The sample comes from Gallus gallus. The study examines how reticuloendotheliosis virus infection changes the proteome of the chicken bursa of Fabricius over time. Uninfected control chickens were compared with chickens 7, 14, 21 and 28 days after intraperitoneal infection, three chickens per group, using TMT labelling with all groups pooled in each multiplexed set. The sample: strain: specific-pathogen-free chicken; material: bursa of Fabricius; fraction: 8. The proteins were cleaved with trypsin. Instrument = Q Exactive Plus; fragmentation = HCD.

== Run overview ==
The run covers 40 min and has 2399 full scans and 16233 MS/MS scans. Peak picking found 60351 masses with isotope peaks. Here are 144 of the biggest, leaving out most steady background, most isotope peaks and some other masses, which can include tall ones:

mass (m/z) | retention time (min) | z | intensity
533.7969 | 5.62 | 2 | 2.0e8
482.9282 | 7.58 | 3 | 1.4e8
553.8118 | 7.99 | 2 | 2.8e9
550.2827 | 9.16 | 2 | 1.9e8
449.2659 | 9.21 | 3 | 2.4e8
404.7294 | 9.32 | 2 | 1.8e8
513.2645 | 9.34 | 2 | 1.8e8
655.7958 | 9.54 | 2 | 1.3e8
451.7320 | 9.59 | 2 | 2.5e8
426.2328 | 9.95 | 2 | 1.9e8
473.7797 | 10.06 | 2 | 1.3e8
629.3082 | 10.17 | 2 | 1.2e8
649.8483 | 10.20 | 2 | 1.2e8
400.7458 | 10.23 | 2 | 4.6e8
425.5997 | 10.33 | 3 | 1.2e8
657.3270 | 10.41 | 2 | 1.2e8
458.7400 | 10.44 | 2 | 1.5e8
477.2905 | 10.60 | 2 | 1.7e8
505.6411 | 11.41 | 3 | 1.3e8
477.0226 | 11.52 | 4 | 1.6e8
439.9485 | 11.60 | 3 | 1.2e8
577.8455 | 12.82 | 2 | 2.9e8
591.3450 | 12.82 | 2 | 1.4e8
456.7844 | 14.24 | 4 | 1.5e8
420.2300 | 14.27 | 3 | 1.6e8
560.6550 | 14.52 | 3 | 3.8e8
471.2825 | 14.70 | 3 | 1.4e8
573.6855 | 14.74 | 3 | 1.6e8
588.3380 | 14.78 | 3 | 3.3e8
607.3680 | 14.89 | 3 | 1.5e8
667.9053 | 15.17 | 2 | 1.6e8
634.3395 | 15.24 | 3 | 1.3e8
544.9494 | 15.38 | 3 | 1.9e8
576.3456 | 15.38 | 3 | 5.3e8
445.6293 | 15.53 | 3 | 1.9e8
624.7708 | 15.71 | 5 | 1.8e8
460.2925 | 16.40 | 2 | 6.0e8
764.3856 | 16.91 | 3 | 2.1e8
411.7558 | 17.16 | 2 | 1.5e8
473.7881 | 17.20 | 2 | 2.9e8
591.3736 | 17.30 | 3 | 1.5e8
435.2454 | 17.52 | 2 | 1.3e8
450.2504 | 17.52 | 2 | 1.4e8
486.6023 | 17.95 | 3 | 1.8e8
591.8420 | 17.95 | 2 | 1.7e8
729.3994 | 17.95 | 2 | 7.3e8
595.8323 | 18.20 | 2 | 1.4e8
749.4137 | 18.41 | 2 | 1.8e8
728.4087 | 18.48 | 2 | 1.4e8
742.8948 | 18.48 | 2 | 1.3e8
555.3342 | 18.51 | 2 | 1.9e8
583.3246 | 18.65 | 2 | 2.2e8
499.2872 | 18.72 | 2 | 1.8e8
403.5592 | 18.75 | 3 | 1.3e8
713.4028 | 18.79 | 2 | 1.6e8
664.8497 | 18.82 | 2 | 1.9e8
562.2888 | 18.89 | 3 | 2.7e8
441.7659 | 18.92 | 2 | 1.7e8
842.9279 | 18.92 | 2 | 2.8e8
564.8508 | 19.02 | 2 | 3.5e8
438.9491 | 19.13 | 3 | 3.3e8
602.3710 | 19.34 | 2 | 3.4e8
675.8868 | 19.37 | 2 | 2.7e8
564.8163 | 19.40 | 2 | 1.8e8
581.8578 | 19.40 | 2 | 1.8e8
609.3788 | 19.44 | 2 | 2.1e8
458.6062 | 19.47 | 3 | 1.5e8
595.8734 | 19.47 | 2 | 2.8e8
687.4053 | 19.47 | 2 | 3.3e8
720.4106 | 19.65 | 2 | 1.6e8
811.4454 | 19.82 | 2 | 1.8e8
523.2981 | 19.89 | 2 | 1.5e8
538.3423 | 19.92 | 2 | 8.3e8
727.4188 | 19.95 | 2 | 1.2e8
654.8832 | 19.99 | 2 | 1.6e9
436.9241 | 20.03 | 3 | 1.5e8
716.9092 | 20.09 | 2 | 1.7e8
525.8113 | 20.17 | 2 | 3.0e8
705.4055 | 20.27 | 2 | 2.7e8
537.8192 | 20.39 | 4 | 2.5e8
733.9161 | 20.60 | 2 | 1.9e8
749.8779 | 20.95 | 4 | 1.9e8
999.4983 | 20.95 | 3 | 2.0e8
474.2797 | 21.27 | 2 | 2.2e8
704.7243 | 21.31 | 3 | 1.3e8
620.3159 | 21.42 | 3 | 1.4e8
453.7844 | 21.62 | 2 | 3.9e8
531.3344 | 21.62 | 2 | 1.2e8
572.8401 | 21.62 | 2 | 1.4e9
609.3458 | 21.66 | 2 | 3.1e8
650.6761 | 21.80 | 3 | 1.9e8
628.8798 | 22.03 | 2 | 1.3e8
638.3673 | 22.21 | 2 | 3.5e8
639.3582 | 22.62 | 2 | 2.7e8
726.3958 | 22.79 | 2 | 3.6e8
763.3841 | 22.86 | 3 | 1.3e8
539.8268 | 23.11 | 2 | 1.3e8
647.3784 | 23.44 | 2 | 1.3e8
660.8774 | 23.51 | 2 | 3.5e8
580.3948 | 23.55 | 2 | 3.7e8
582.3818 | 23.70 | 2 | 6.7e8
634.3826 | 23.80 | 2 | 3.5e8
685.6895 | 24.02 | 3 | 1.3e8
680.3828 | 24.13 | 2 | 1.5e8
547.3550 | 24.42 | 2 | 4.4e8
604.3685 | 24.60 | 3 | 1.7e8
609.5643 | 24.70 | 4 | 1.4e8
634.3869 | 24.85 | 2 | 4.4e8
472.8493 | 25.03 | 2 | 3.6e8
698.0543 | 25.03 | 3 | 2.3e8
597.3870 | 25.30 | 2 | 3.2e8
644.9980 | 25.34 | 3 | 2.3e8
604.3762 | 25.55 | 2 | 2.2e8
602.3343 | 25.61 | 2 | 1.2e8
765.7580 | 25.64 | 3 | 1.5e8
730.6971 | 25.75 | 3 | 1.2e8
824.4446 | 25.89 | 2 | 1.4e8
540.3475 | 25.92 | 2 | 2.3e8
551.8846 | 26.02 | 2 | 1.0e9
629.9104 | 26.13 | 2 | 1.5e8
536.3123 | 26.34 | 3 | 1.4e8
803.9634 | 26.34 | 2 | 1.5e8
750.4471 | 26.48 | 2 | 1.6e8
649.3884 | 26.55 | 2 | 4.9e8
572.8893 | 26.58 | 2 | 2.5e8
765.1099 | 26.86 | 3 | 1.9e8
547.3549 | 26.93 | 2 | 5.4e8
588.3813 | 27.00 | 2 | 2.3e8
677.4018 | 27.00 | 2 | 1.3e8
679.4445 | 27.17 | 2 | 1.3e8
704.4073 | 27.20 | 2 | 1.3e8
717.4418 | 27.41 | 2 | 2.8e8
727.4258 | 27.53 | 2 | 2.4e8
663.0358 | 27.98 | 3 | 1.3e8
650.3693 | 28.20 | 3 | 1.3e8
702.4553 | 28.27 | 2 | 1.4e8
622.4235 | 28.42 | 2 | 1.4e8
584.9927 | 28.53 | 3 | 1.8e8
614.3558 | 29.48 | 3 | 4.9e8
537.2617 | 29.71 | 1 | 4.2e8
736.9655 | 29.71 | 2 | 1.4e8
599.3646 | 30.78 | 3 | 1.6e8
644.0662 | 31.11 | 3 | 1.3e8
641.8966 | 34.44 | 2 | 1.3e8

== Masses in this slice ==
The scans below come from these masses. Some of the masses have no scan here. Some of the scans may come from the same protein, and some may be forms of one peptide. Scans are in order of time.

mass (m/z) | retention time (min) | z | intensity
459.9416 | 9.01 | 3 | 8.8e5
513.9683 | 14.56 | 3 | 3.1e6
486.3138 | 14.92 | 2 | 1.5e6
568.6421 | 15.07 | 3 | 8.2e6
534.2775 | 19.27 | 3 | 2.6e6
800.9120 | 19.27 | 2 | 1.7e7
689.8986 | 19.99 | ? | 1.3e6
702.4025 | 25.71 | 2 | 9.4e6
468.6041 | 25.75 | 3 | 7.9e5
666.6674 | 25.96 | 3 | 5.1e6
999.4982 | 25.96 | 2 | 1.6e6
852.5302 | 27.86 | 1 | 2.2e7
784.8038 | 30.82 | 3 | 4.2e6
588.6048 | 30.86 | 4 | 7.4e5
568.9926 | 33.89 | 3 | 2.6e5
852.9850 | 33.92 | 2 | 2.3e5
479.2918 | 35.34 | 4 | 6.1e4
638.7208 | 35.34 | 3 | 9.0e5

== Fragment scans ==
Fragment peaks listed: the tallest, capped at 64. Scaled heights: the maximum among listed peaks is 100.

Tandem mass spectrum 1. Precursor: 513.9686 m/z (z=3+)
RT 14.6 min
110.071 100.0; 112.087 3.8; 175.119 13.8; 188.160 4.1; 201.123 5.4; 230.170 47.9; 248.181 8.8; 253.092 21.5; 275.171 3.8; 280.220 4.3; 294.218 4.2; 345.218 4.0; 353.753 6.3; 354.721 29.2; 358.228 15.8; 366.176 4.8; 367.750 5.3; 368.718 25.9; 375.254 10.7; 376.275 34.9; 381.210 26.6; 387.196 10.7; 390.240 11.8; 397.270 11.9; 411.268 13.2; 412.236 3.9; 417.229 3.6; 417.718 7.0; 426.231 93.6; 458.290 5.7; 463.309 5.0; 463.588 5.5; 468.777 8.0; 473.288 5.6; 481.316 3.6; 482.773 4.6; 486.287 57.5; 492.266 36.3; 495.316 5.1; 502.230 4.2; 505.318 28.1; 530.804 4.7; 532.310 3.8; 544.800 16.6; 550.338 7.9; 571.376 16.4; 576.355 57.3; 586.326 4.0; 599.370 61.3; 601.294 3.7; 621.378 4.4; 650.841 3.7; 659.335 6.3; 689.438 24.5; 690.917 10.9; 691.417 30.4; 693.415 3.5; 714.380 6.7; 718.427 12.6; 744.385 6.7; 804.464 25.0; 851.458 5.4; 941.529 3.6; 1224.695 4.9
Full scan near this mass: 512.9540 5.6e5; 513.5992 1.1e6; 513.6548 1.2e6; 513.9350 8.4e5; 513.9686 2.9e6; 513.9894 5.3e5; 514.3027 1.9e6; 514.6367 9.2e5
Putative peptide: [TMT6plex]-QQLHDIAEK[TMT6plex]
Confidence: confident
Next best: none in contention
From: Collectin-12 (COLEC12, Q2LK54)
Annotation: y1 376.275, y2 505.318, y3 576.355, y4 689.438, y5 804.464, y6 941.529, b1 358.228, b2 486.287, b3 599.370, b4(2+) 368.718, b5 851.458, b5(2+) 426.231, b6(2+) 482.773, b5-18(2+) 417.229, b5-17(2+) 417.718, a2 458.290, a3 571.376, HD internal 253.092, LHD internal 366.176, imm H 110.071, tag ion 230.170

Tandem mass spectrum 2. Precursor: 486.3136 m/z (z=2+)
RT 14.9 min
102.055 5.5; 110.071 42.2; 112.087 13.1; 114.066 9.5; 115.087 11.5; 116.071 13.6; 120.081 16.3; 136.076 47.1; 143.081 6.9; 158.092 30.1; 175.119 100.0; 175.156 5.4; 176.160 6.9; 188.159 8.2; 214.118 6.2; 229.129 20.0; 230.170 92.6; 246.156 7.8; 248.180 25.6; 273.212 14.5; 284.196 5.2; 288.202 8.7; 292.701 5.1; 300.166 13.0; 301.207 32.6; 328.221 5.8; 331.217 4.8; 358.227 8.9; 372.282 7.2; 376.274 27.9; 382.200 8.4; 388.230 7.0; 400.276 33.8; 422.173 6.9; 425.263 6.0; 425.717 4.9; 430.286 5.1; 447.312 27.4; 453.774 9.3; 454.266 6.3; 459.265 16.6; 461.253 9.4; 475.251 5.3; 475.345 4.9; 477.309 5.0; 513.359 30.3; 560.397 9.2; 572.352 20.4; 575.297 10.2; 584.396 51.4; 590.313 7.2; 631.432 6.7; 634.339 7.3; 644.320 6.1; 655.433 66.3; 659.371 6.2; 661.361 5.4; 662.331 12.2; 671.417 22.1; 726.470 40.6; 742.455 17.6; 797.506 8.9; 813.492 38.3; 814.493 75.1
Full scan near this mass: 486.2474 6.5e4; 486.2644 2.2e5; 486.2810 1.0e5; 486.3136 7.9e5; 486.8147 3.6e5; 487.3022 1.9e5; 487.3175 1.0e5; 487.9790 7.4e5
Putative peptide: [TMT6plex]-AVIAAAAR
Confidence: likely
Next best: [TMT6plex]-AVLAAAAR [unlikely]
These differ only by I and L, which have the same mass.
From: a variant or close relative of Vang-like protein (VANGL1, A0A8V1A2W4)
Annotation, taking the likeliest candidate: y1 175.119, y2 246.156, y4 388.230, y5 459.265, y6 572.352, y7 671.417, b1 301.207, b2 400.276, b3 513.359, b4 584.396, b5 655.433, b6 726.470, b7 797.506, y1-17 158.092, y2-17 229.129, y3-17 300.166, a1 273.212, a2 372.282, precursor-18(2+) 477.309, AA-28 internal 115.087, AA internal 143.081, AAA internal 214.118, VIA internal 284.196, imm R-17 112.087, tag ion 230.170

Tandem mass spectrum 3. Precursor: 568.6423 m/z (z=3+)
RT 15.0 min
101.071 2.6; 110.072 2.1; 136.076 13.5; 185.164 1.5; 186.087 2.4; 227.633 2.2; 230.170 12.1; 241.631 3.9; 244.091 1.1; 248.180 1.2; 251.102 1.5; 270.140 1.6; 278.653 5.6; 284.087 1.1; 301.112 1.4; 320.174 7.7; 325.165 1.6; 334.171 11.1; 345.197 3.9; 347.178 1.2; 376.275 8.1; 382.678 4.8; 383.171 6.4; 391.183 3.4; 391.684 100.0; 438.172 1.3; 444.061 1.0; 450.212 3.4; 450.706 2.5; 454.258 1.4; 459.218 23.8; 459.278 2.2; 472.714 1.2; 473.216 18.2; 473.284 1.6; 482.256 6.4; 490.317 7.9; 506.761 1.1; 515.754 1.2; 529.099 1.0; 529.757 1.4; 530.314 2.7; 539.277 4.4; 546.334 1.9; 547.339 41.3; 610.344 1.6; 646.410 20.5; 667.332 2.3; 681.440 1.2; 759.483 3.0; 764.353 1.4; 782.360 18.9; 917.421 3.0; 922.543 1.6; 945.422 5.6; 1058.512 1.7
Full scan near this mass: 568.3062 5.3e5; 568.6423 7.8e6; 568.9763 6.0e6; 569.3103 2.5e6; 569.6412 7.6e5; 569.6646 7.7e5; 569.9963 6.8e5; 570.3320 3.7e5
Putative peptide: [TMT6plex]-DHGQDYLVGNK[TMT6plex]
Confidence: confident
Next best: none in contention
From: Glutathione S-transferase (Q08393)
Annotation: y1 376.275, y2 490.317, y3 547.339, y4 646.410, y5 759.483, y6 922.543, b1 345.197, b2 482.256, b2(2+) 241.631, b3 539.277, b3(2+) 270.140, b4 667.332, b4(2+) 334.171, b5 782.360, b5(2+) 391.684, b6 945.422, b6(2+) 473.216, b7 1058.512, b7(2+) 529.757, y2-17 473.284, y3-17 530.314, b4-18(2+) 325.165, b5-18 764.353, b5-18(2+) 382.678, b5-17(2+) 383.171, a2 454.258, GQ internal 186.087, QD internal 244.091, GQD internal 301.112, HGQD internal 438.172, imm Q 101.071, imm H 110.072, imm Y 136.076, tag ion 230.170

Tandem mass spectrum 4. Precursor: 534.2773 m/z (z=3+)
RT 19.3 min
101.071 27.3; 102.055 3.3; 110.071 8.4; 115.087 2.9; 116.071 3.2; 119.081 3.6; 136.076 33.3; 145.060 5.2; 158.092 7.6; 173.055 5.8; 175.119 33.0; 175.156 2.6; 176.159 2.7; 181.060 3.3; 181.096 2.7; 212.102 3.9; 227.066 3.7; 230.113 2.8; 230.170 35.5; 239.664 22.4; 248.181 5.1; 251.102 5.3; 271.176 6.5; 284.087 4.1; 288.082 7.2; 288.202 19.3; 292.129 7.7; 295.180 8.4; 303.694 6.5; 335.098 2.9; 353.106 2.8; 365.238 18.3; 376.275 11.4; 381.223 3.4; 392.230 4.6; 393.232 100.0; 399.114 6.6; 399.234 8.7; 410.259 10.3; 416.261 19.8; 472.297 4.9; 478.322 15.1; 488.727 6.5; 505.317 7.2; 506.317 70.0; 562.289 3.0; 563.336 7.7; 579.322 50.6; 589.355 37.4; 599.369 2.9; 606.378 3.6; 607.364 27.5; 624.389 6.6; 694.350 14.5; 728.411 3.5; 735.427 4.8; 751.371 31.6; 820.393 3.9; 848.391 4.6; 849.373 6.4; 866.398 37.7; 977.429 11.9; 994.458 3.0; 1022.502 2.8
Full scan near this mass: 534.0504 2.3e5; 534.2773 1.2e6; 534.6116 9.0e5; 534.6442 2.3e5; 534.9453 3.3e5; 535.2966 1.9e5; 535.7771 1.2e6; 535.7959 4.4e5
Putative peptide: [TMT6plex]-YITQN[Deamidated]GDYQLR
Confidence: confident
Next best: none in contention
From: AP-1 complex subunit mu-1 (AP1M1, A0A8V1AIF1)
Annotation: y1 175.119, y2 288.202, y3 416.261, y4 579.322, y5 694.350, y6 751.371, y7 866.398, y8 994.458, b1 393.232, b2 506.317, b3 607.364, b4 735.427, b7 1022.502, y1-17 158.092, y2-17 271.176, y3-17 399.234, y7-18 848.391, y7-17 849.373, y8-17 977.429, y8-18(2+) 488.727, b3-18 589.355, a1 365.238, a2 478.322, N[Deamidated]G-28 internal 145.060, N[Deamidated]G internal 173.055, TQ-18 internal 212.102, TQ internal 230.113, N[Deamidated]GD internal 288.082, YQ internal 292.129, imm Q 101.071, imm Y 136.076, tag ion 230.170

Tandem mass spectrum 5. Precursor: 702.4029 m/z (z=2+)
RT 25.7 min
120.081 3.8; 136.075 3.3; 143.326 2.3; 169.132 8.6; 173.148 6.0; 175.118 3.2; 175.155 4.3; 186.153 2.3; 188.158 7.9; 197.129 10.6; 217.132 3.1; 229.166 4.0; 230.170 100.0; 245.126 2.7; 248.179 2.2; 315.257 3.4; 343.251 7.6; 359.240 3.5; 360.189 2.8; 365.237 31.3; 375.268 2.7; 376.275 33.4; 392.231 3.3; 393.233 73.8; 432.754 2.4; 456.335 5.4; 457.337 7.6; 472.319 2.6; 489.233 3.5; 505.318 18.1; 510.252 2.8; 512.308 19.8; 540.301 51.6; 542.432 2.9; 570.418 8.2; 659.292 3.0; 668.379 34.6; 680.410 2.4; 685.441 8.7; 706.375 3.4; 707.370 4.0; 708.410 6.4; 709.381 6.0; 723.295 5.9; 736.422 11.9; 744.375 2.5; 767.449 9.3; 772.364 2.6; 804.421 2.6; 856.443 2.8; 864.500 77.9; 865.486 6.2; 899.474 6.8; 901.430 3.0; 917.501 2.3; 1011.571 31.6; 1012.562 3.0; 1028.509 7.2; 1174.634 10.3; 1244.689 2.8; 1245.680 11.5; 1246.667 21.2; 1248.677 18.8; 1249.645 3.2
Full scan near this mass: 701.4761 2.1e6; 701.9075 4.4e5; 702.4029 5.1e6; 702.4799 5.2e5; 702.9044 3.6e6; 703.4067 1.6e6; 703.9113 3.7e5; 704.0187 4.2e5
Putative peptide: [TMT6plex]-YFPVYEK[TMT6plex]
Confidence: confident
Next best: none in contention
From: Glutathione S-transferase (Q08393)
Annotation: y1 376.275, y2 505.318, y3 668.379, y4 767.449, y5 864.500, y5(2+) 432.754, y6 1011.571, b1 393.233, b2 540.301, b4 736.422, a1 365.237, a2 512.308, PV-28 internal 169.132, PV internal 197.129, FP-28 internal 217.132, FP internal 245.126, PVY internal 360.189, PVYE internal 489.233, imm F 120.081, imm Y 136.075, tag ion 230.170

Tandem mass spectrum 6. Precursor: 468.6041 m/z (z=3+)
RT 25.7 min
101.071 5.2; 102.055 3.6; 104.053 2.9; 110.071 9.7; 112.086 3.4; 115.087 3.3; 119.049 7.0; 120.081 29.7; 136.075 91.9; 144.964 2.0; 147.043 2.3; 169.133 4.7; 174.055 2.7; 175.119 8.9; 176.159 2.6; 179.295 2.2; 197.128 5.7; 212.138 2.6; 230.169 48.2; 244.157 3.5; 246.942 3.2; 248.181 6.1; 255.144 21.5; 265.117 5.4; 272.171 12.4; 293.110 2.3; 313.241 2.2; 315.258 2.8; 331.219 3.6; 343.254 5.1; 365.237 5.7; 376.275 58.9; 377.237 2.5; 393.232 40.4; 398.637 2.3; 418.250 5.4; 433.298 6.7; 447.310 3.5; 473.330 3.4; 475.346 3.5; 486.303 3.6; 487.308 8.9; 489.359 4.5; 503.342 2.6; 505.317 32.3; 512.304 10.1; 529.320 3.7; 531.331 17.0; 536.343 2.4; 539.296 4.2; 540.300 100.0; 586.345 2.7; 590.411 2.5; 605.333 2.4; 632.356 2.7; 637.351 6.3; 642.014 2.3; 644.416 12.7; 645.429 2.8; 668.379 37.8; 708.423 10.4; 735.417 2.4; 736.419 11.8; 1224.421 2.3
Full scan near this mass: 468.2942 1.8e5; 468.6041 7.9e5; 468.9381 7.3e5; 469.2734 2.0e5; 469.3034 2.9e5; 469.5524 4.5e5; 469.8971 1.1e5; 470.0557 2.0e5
Same neutral mass as scan 5, at another charge and at about the same time. Recurring here: scan 5's b1, b2, b4, y1, y2 and y3.
Putative peptide: [TMT6plex]-YFPVYEK[TMT6plex]
Confidence: confident
Next best: none in contention
From: Glutathione S-transferase (Q08393)
Annotation: y1 376.275, y2 505.317, y3 668.379, b1 393.232, b2 540.300, b3 637.351, b4 736.419, y2-18 487.308, y2-18(2+) 244.157, a1 365.237, a2 512.304, a4 708.423, PV-28 internal 169.133, PV internal 197.128, YE-28 internal 265.117, YE internal 293.110, imm E 102.055, imm F 120.081, imm Y 136.075, tag ion 230.169

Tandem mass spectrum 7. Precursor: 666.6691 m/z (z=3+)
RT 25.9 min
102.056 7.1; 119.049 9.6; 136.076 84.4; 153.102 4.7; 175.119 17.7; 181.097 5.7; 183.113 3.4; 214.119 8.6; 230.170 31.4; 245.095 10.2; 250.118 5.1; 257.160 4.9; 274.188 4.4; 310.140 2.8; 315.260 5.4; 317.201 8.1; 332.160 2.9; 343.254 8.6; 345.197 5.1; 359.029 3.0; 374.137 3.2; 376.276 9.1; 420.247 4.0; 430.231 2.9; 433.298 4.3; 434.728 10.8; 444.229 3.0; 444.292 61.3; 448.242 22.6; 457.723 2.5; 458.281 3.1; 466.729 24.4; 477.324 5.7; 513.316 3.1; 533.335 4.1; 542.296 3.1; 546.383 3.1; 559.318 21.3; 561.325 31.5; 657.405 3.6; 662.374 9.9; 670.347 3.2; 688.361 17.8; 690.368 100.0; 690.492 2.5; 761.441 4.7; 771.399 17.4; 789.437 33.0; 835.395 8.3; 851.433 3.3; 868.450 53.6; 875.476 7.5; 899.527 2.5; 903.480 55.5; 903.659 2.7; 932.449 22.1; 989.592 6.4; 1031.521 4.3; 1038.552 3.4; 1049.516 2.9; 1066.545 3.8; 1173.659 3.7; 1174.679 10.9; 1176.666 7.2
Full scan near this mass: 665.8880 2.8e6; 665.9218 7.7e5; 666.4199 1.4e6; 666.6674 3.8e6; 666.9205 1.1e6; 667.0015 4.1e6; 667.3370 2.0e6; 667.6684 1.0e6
Putative peptide: [TMT6plex]-SMLEVNYPM[Oxidation]EN[Deamidated]GIVR
Confidence: confident
Next best: none in contention
From: Actin-related protein 2 (ACTR2, P53488)
Annotation: y1 175.119, y2 274.188, y4 444.292, y5 559.318, y6 688.361, y7 835.395, y8 932.449, y8(2+) 466.729, b1 317.201, b2 448.242, b3 561.325, b4 690.368, b5 789.437, b6 903.480, b7 1066.545, y2-17 257.160, y5-17 542.296, y6-18 670.347, y7-64 771.399, y8-64 868.450, y8-64(2+) 434.728, y8-18(2+) 457.723, y9-64 1031.521, b2-18 430.231, b7-17 1049.516, a2 420.247, a3 533.335, a4 662.374, a5 761.441, a7 1038.552, VN internal 214.119, PM[Oxidation] internal 245.095, PM[Oxidation]E internal 374.137, imm E 102.056, imm Y 136.076, tag ion 230.170

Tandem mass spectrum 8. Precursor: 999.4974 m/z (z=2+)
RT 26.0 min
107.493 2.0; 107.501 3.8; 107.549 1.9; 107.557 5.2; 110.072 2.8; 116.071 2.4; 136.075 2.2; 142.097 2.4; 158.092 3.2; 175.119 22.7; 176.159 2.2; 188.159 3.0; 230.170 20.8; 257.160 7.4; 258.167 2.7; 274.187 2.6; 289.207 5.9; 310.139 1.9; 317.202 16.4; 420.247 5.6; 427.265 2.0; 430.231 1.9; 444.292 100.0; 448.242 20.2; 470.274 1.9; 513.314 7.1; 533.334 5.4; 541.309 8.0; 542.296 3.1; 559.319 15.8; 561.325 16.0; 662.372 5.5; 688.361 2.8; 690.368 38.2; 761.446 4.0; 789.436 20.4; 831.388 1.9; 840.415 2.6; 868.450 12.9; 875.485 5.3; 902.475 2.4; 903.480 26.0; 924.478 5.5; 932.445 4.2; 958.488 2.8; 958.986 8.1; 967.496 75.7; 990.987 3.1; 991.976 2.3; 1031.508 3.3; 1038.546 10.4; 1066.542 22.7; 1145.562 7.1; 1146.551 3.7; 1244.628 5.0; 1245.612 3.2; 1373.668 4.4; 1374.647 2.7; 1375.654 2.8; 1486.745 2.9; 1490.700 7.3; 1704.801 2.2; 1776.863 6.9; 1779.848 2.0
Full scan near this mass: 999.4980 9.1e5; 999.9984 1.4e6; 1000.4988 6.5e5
Same neutral mass as scan 7, in a different charge state and at about the same time. Recurring here: that scan's b6, b7, y1, y2, y4, y5, y6 and y8.
Putative peptide: [TMT6plex]-SMLEVNYPM[Oxidation]EN[Deamidated]GIVR
Confidence: probable
Next best: [TMT6plex]-SMLEVNYP[Oxidation]MEN[Deamidated]GIVR [unlikely]
The site of the modification is ambiguous.
From: Actin-related protein 2 (ACTR2, P53488)
Annotation, taking the likeliest candidate: y1 175.119, y2 274.187, y4 444.292, y5 559.319, y6 688.361, y8 932.445, b1 317.202, b2 448.242, b3 561.325, b4 690.368, b5 789.436, b6 903.480, b7 1066.542, y1-17 158.092, y2-17 257.160, y4-17 427.265, y5-17 542.296, y8-64 868.450, y9-64 1031.508, y10-64 1145.562, y11-64 1244.628, y12-64 1373.668, y13-64 1486.745, b2-18 430.231, b11-64 1490.700, a1 289.207, a2 420.247, a3 533.334, a4 662.372, a5 761.446, a6 875.485, a7 1038.546, precursor-64(2+) 967.496, precursor-17(2+) 990.987, imm Y 136.075, tag ion 230.170

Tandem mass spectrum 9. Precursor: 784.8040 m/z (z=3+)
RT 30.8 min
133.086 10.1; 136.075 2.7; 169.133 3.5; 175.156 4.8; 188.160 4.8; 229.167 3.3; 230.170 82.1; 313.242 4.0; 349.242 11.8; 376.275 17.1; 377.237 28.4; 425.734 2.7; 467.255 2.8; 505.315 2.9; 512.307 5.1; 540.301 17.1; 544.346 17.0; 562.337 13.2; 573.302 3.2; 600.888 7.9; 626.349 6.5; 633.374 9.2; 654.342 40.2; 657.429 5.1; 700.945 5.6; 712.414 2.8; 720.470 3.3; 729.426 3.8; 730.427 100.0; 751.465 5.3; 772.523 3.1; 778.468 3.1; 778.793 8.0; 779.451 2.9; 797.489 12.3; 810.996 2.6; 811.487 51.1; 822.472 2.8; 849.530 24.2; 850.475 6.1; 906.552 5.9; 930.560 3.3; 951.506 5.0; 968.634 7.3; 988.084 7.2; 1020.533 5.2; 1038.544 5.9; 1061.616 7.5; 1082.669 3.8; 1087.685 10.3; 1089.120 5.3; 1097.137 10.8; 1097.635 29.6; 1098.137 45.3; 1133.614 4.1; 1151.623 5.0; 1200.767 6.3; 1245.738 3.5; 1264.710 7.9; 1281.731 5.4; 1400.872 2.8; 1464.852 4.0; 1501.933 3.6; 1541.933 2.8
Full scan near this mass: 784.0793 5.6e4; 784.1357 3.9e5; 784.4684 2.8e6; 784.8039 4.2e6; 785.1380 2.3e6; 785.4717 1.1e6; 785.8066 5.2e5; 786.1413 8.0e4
Putative peptide: [TMT6plex]-FYNPVTSLLK[TMT6plex]PAGEK[TMT6plex] picked at isotope +1
Confidence: confident
Next best: none in contention
From: BMS1, ribosome biogenesis factor (BMS1, A0A8V0YGR9)
Annotation: y1 376.275, y2 505.315, y3 562.337, y4 633.374, y5 730.427, y6 1087.685, y6(2+) 544.346, y7 1200.767, y7(2+) 600.888, y8(2+) 657.429, y9 1400.872, y9(2+) 700.945, y10 1501.933, y10(2+) 751.465, y12(2+) 849.530, y13(2+) 906.552, y14(2+) 988.084, b1 377.237, b2 540.301, b3 654.342, b6 951.506, b7 1038.544, b8 1151.623, b9 1264.710, b10(2+) 811.487, y5-18 712.414, b7-18 1020.533, b8-18 1133.614, a1 349.242, a2 512.307, a3 626.349, precursor-18(3+) 778.468, precursor-17(3+) 778.793, imm Y 136.075, tag ion 230.170

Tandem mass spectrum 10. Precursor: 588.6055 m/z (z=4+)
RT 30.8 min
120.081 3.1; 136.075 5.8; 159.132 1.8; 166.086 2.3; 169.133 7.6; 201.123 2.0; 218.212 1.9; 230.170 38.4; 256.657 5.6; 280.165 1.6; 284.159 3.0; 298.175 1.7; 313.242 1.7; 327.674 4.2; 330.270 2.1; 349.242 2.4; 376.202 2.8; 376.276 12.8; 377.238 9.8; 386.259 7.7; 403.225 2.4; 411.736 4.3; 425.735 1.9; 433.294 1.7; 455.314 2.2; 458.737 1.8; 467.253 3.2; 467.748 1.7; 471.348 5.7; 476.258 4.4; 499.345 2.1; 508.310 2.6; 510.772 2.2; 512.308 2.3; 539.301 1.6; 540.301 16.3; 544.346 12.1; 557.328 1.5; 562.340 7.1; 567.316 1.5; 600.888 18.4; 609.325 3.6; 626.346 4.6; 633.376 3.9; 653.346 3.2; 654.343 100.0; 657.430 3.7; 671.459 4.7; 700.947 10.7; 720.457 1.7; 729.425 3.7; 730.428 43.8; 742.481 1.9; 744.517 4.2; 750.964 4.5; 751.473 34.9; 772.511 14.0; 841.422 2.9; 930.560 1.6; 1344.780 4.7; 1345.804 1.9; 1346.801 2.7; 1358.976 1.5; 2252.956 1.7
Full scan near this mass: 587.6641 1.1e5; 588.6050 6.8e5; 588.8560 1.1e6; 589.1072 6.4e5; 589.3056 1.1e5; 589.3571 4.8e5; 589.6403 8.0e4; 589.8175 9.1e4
Putative peptide: [TMT6plex]-FYNPVTSLLK[TMT6plex]PAGEK[TMT6plex]
Confidence: confident
Next best: none in contention
From: BMS1, ribosome biogenesis factor (BMS1, A0A8V0YGR9)
Annotation: y1 376.276, y3 562.340, y4 633.376, y5 730.428, y6(2+) 544.346, y7(2+) 600.888, y8(2+) 657.430, y9(2+) 700.947, y10(2+) 751.473, b1 377.238, b2 540.301, b3 654.343, a1 349.242, a2 512.308, a3 626.346, VT internal 201.123, PVT-18 internal 280.165, PVT internal 298.175, K[TMT6plex]P internal 455.314, LK[TMT6plex] internal 471.348, imm F 120.081, imm Y 136.075, tag ion 230.170

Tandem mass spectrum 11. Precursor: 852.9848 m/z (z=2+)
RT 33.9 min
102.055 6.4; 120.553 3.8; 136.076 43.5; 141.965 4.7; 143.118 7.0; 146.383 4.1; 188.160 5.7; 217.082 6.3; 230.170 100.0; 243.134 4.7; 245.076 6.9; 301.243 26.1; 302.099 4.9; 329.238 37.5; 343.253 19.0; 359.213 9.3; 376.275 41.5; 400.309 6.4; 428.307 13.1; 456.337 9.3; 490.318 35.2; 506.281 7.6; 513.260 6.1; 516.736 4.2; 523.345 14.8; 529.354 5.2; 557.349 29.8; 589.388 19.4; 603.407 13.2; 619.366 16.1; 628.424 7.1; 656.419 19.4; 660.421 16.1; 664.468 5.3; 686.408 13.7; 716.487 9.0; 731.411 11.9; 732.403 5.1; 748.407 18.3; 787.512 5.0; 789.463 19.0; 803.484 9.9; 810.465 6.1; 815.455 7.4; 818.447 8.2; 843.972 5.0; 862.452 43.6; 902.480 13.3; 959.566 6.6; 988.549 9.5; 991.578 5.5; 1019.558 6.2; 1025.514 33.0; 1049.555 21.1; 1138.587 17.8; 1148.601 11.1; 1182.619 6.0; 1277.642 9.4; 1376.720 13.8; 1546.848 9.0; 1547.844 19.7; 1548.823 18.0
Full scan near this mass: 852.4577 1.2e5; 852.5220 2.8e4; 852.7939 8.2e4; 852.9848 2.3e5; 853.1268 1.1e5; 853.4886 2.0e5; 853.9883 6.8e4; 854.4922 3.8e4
Putative peptide: [TMT6plex]-VVQ[Deamidated]VFSEYFK[TMT6plex]
Confidence: confident
Next best: none in contention
From: AP-1 complex subunit mu-1 (AP1M1, A0A8V1AIF1)
Annotation: y1 376.275, y2 523.345, y3 686.408, y4 815.455, y5 902.480, y6 1049.555, y7 1148.601, y8 1277.642, y9 1376.720, b1 329.238, b2 428.307, b3 557.349, b4 656.419, b5 803.484, b7 1019.558, b8 1182.619, a1 301.243, a2 400.309, a3 529.354, a4 628.424, precursor-18(2+) 843.972, imm E 102.055, imm Y 136.076, tag ion 230.170

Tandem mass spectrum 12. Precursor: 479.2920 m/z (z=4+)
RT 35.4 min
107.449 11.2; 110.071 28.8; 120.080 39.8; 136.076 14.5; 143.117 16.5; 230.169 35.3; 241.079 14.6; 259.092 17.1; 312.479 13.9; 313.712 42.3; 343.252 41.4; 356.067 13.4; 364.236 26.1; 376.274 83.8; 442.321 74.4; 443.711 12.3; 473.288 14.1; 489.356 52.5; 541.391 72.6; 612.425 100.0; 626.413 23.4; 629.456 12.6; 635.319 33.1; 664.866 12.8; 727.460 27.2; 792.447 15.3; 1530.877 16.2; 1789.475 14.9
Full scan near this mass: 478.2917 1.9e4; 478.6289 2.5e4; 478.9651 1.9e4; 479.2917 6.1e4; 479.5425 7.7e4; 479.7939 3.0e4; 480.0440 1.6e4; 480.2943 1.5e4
Putative peptide: [TMT6plex]-LVVAVEEAFTHIK[TMT6plex]
Confidence: confident
Next best: none in contention
From: Vang-like protein (VANGL1, A0A8V1A2W4)
Annotation: y1 376.274, y2 489.356, y3 626.413, y3(2+) 313.712, y4 727.460, y4(2+) 364.236, y6(2+) 473.288, b1 343.252, b2 442.321, b3 541.391, b4 612.425, EE-18 internal 241.079, EE internal 259.092, imm H 110.071, imm F 120.080, tag ion 230.169

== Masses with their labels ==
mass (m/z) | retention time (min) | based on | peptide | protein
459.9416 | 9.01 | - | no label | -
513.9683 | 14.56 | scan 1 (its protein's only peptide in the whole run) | [TMT6plex]-QQLHDIAEK[TMT6plex] | COLEC12 (rests on one peptide)
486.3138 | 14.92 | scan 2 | [TMT6plex]-AVIAAAAR (I or L uncertain) | a variant or close relative of VANGL1
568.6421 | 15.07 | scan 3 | [TMT6plex]-DHGQDYLVGNK[TMT6plex] | Glutathione S-transferase (Q08393)
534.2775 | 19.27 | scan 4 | [TMT6plex]-YITQN[Deamidated]GDYQLR | AP1M1
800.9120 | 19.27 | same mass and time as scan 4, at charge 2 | [TMT6plex]-YITQN[Deamidated]GDYQLR | AP1M1
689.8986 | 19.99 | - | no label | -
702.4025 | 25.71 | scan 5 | [TMT6plex]-YFPVYEK[TMT6plex] | Glutathione S-transferase (Q08393)
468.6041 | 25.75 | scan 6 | [TMT6plex]-YFPVYEK[TMT6plex] | Glutathione S-transferase (Q08393)
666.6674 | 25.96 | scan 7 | [TMT6plex]-SMLEVNYPM[Oxidation]EN[Deamidated]GIVR | ACTR2
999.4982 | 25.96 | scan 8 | [TMT6plex]-SMLEVNYPM[Oxidation]EN[Deamidated]GIVR (site uncertain) | ACTR2
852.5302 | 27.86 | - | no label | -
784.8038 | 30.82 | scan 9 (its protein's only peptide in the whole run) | [TMT6plex]-FYNPVTSLLK[TMT6plex]PAGEK[TMT6plex] picked at isotope +1 | BMS1 (rests on one peptide)
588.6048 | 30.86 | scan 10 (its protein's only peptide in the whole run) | [TMT6plex]-FYNPVTSLLK[TMT6plex]PAGEK[TMT6plex] | BMS1 (rests on one peptide)
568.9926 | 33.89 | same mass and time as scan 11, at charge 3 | [TMT6plex]-VVQ[Deamidated]VFSEYFK[TMT6plex] | AP1M1
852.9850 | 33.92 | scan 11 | [TMT6plex]-VVQ[Deamidated]VFSEYFK[TMT6plex] | AP1M1
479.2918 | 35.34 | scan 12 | [TMT6plex]-LVVAVEEAFTHIK[TMT6plex] | VANGL1
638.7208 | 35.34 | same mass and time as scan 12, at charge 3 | [TMT6plex]-LVVAVEEAFTHIK[TMT6plex] | VANGL1

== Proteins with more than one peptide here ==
- Scans 2 and 12: 2 peptides of Vang-like protein (VANGL1, A0A8V1A2W4) or of its close relatives.
- Scans 3, 5 and 6: 2 peptides of Glutathione S-transferase (Q08393). These scans cover residues 132-138 and 142-152 of its 222 residues.
- Scans 4 and 11: 2 peptides of AP-1 complex subunit mu-1 (AP1M1, A0A8V1AIF1). These scans cover residues 87-96 and 412-422 of its 424 residues.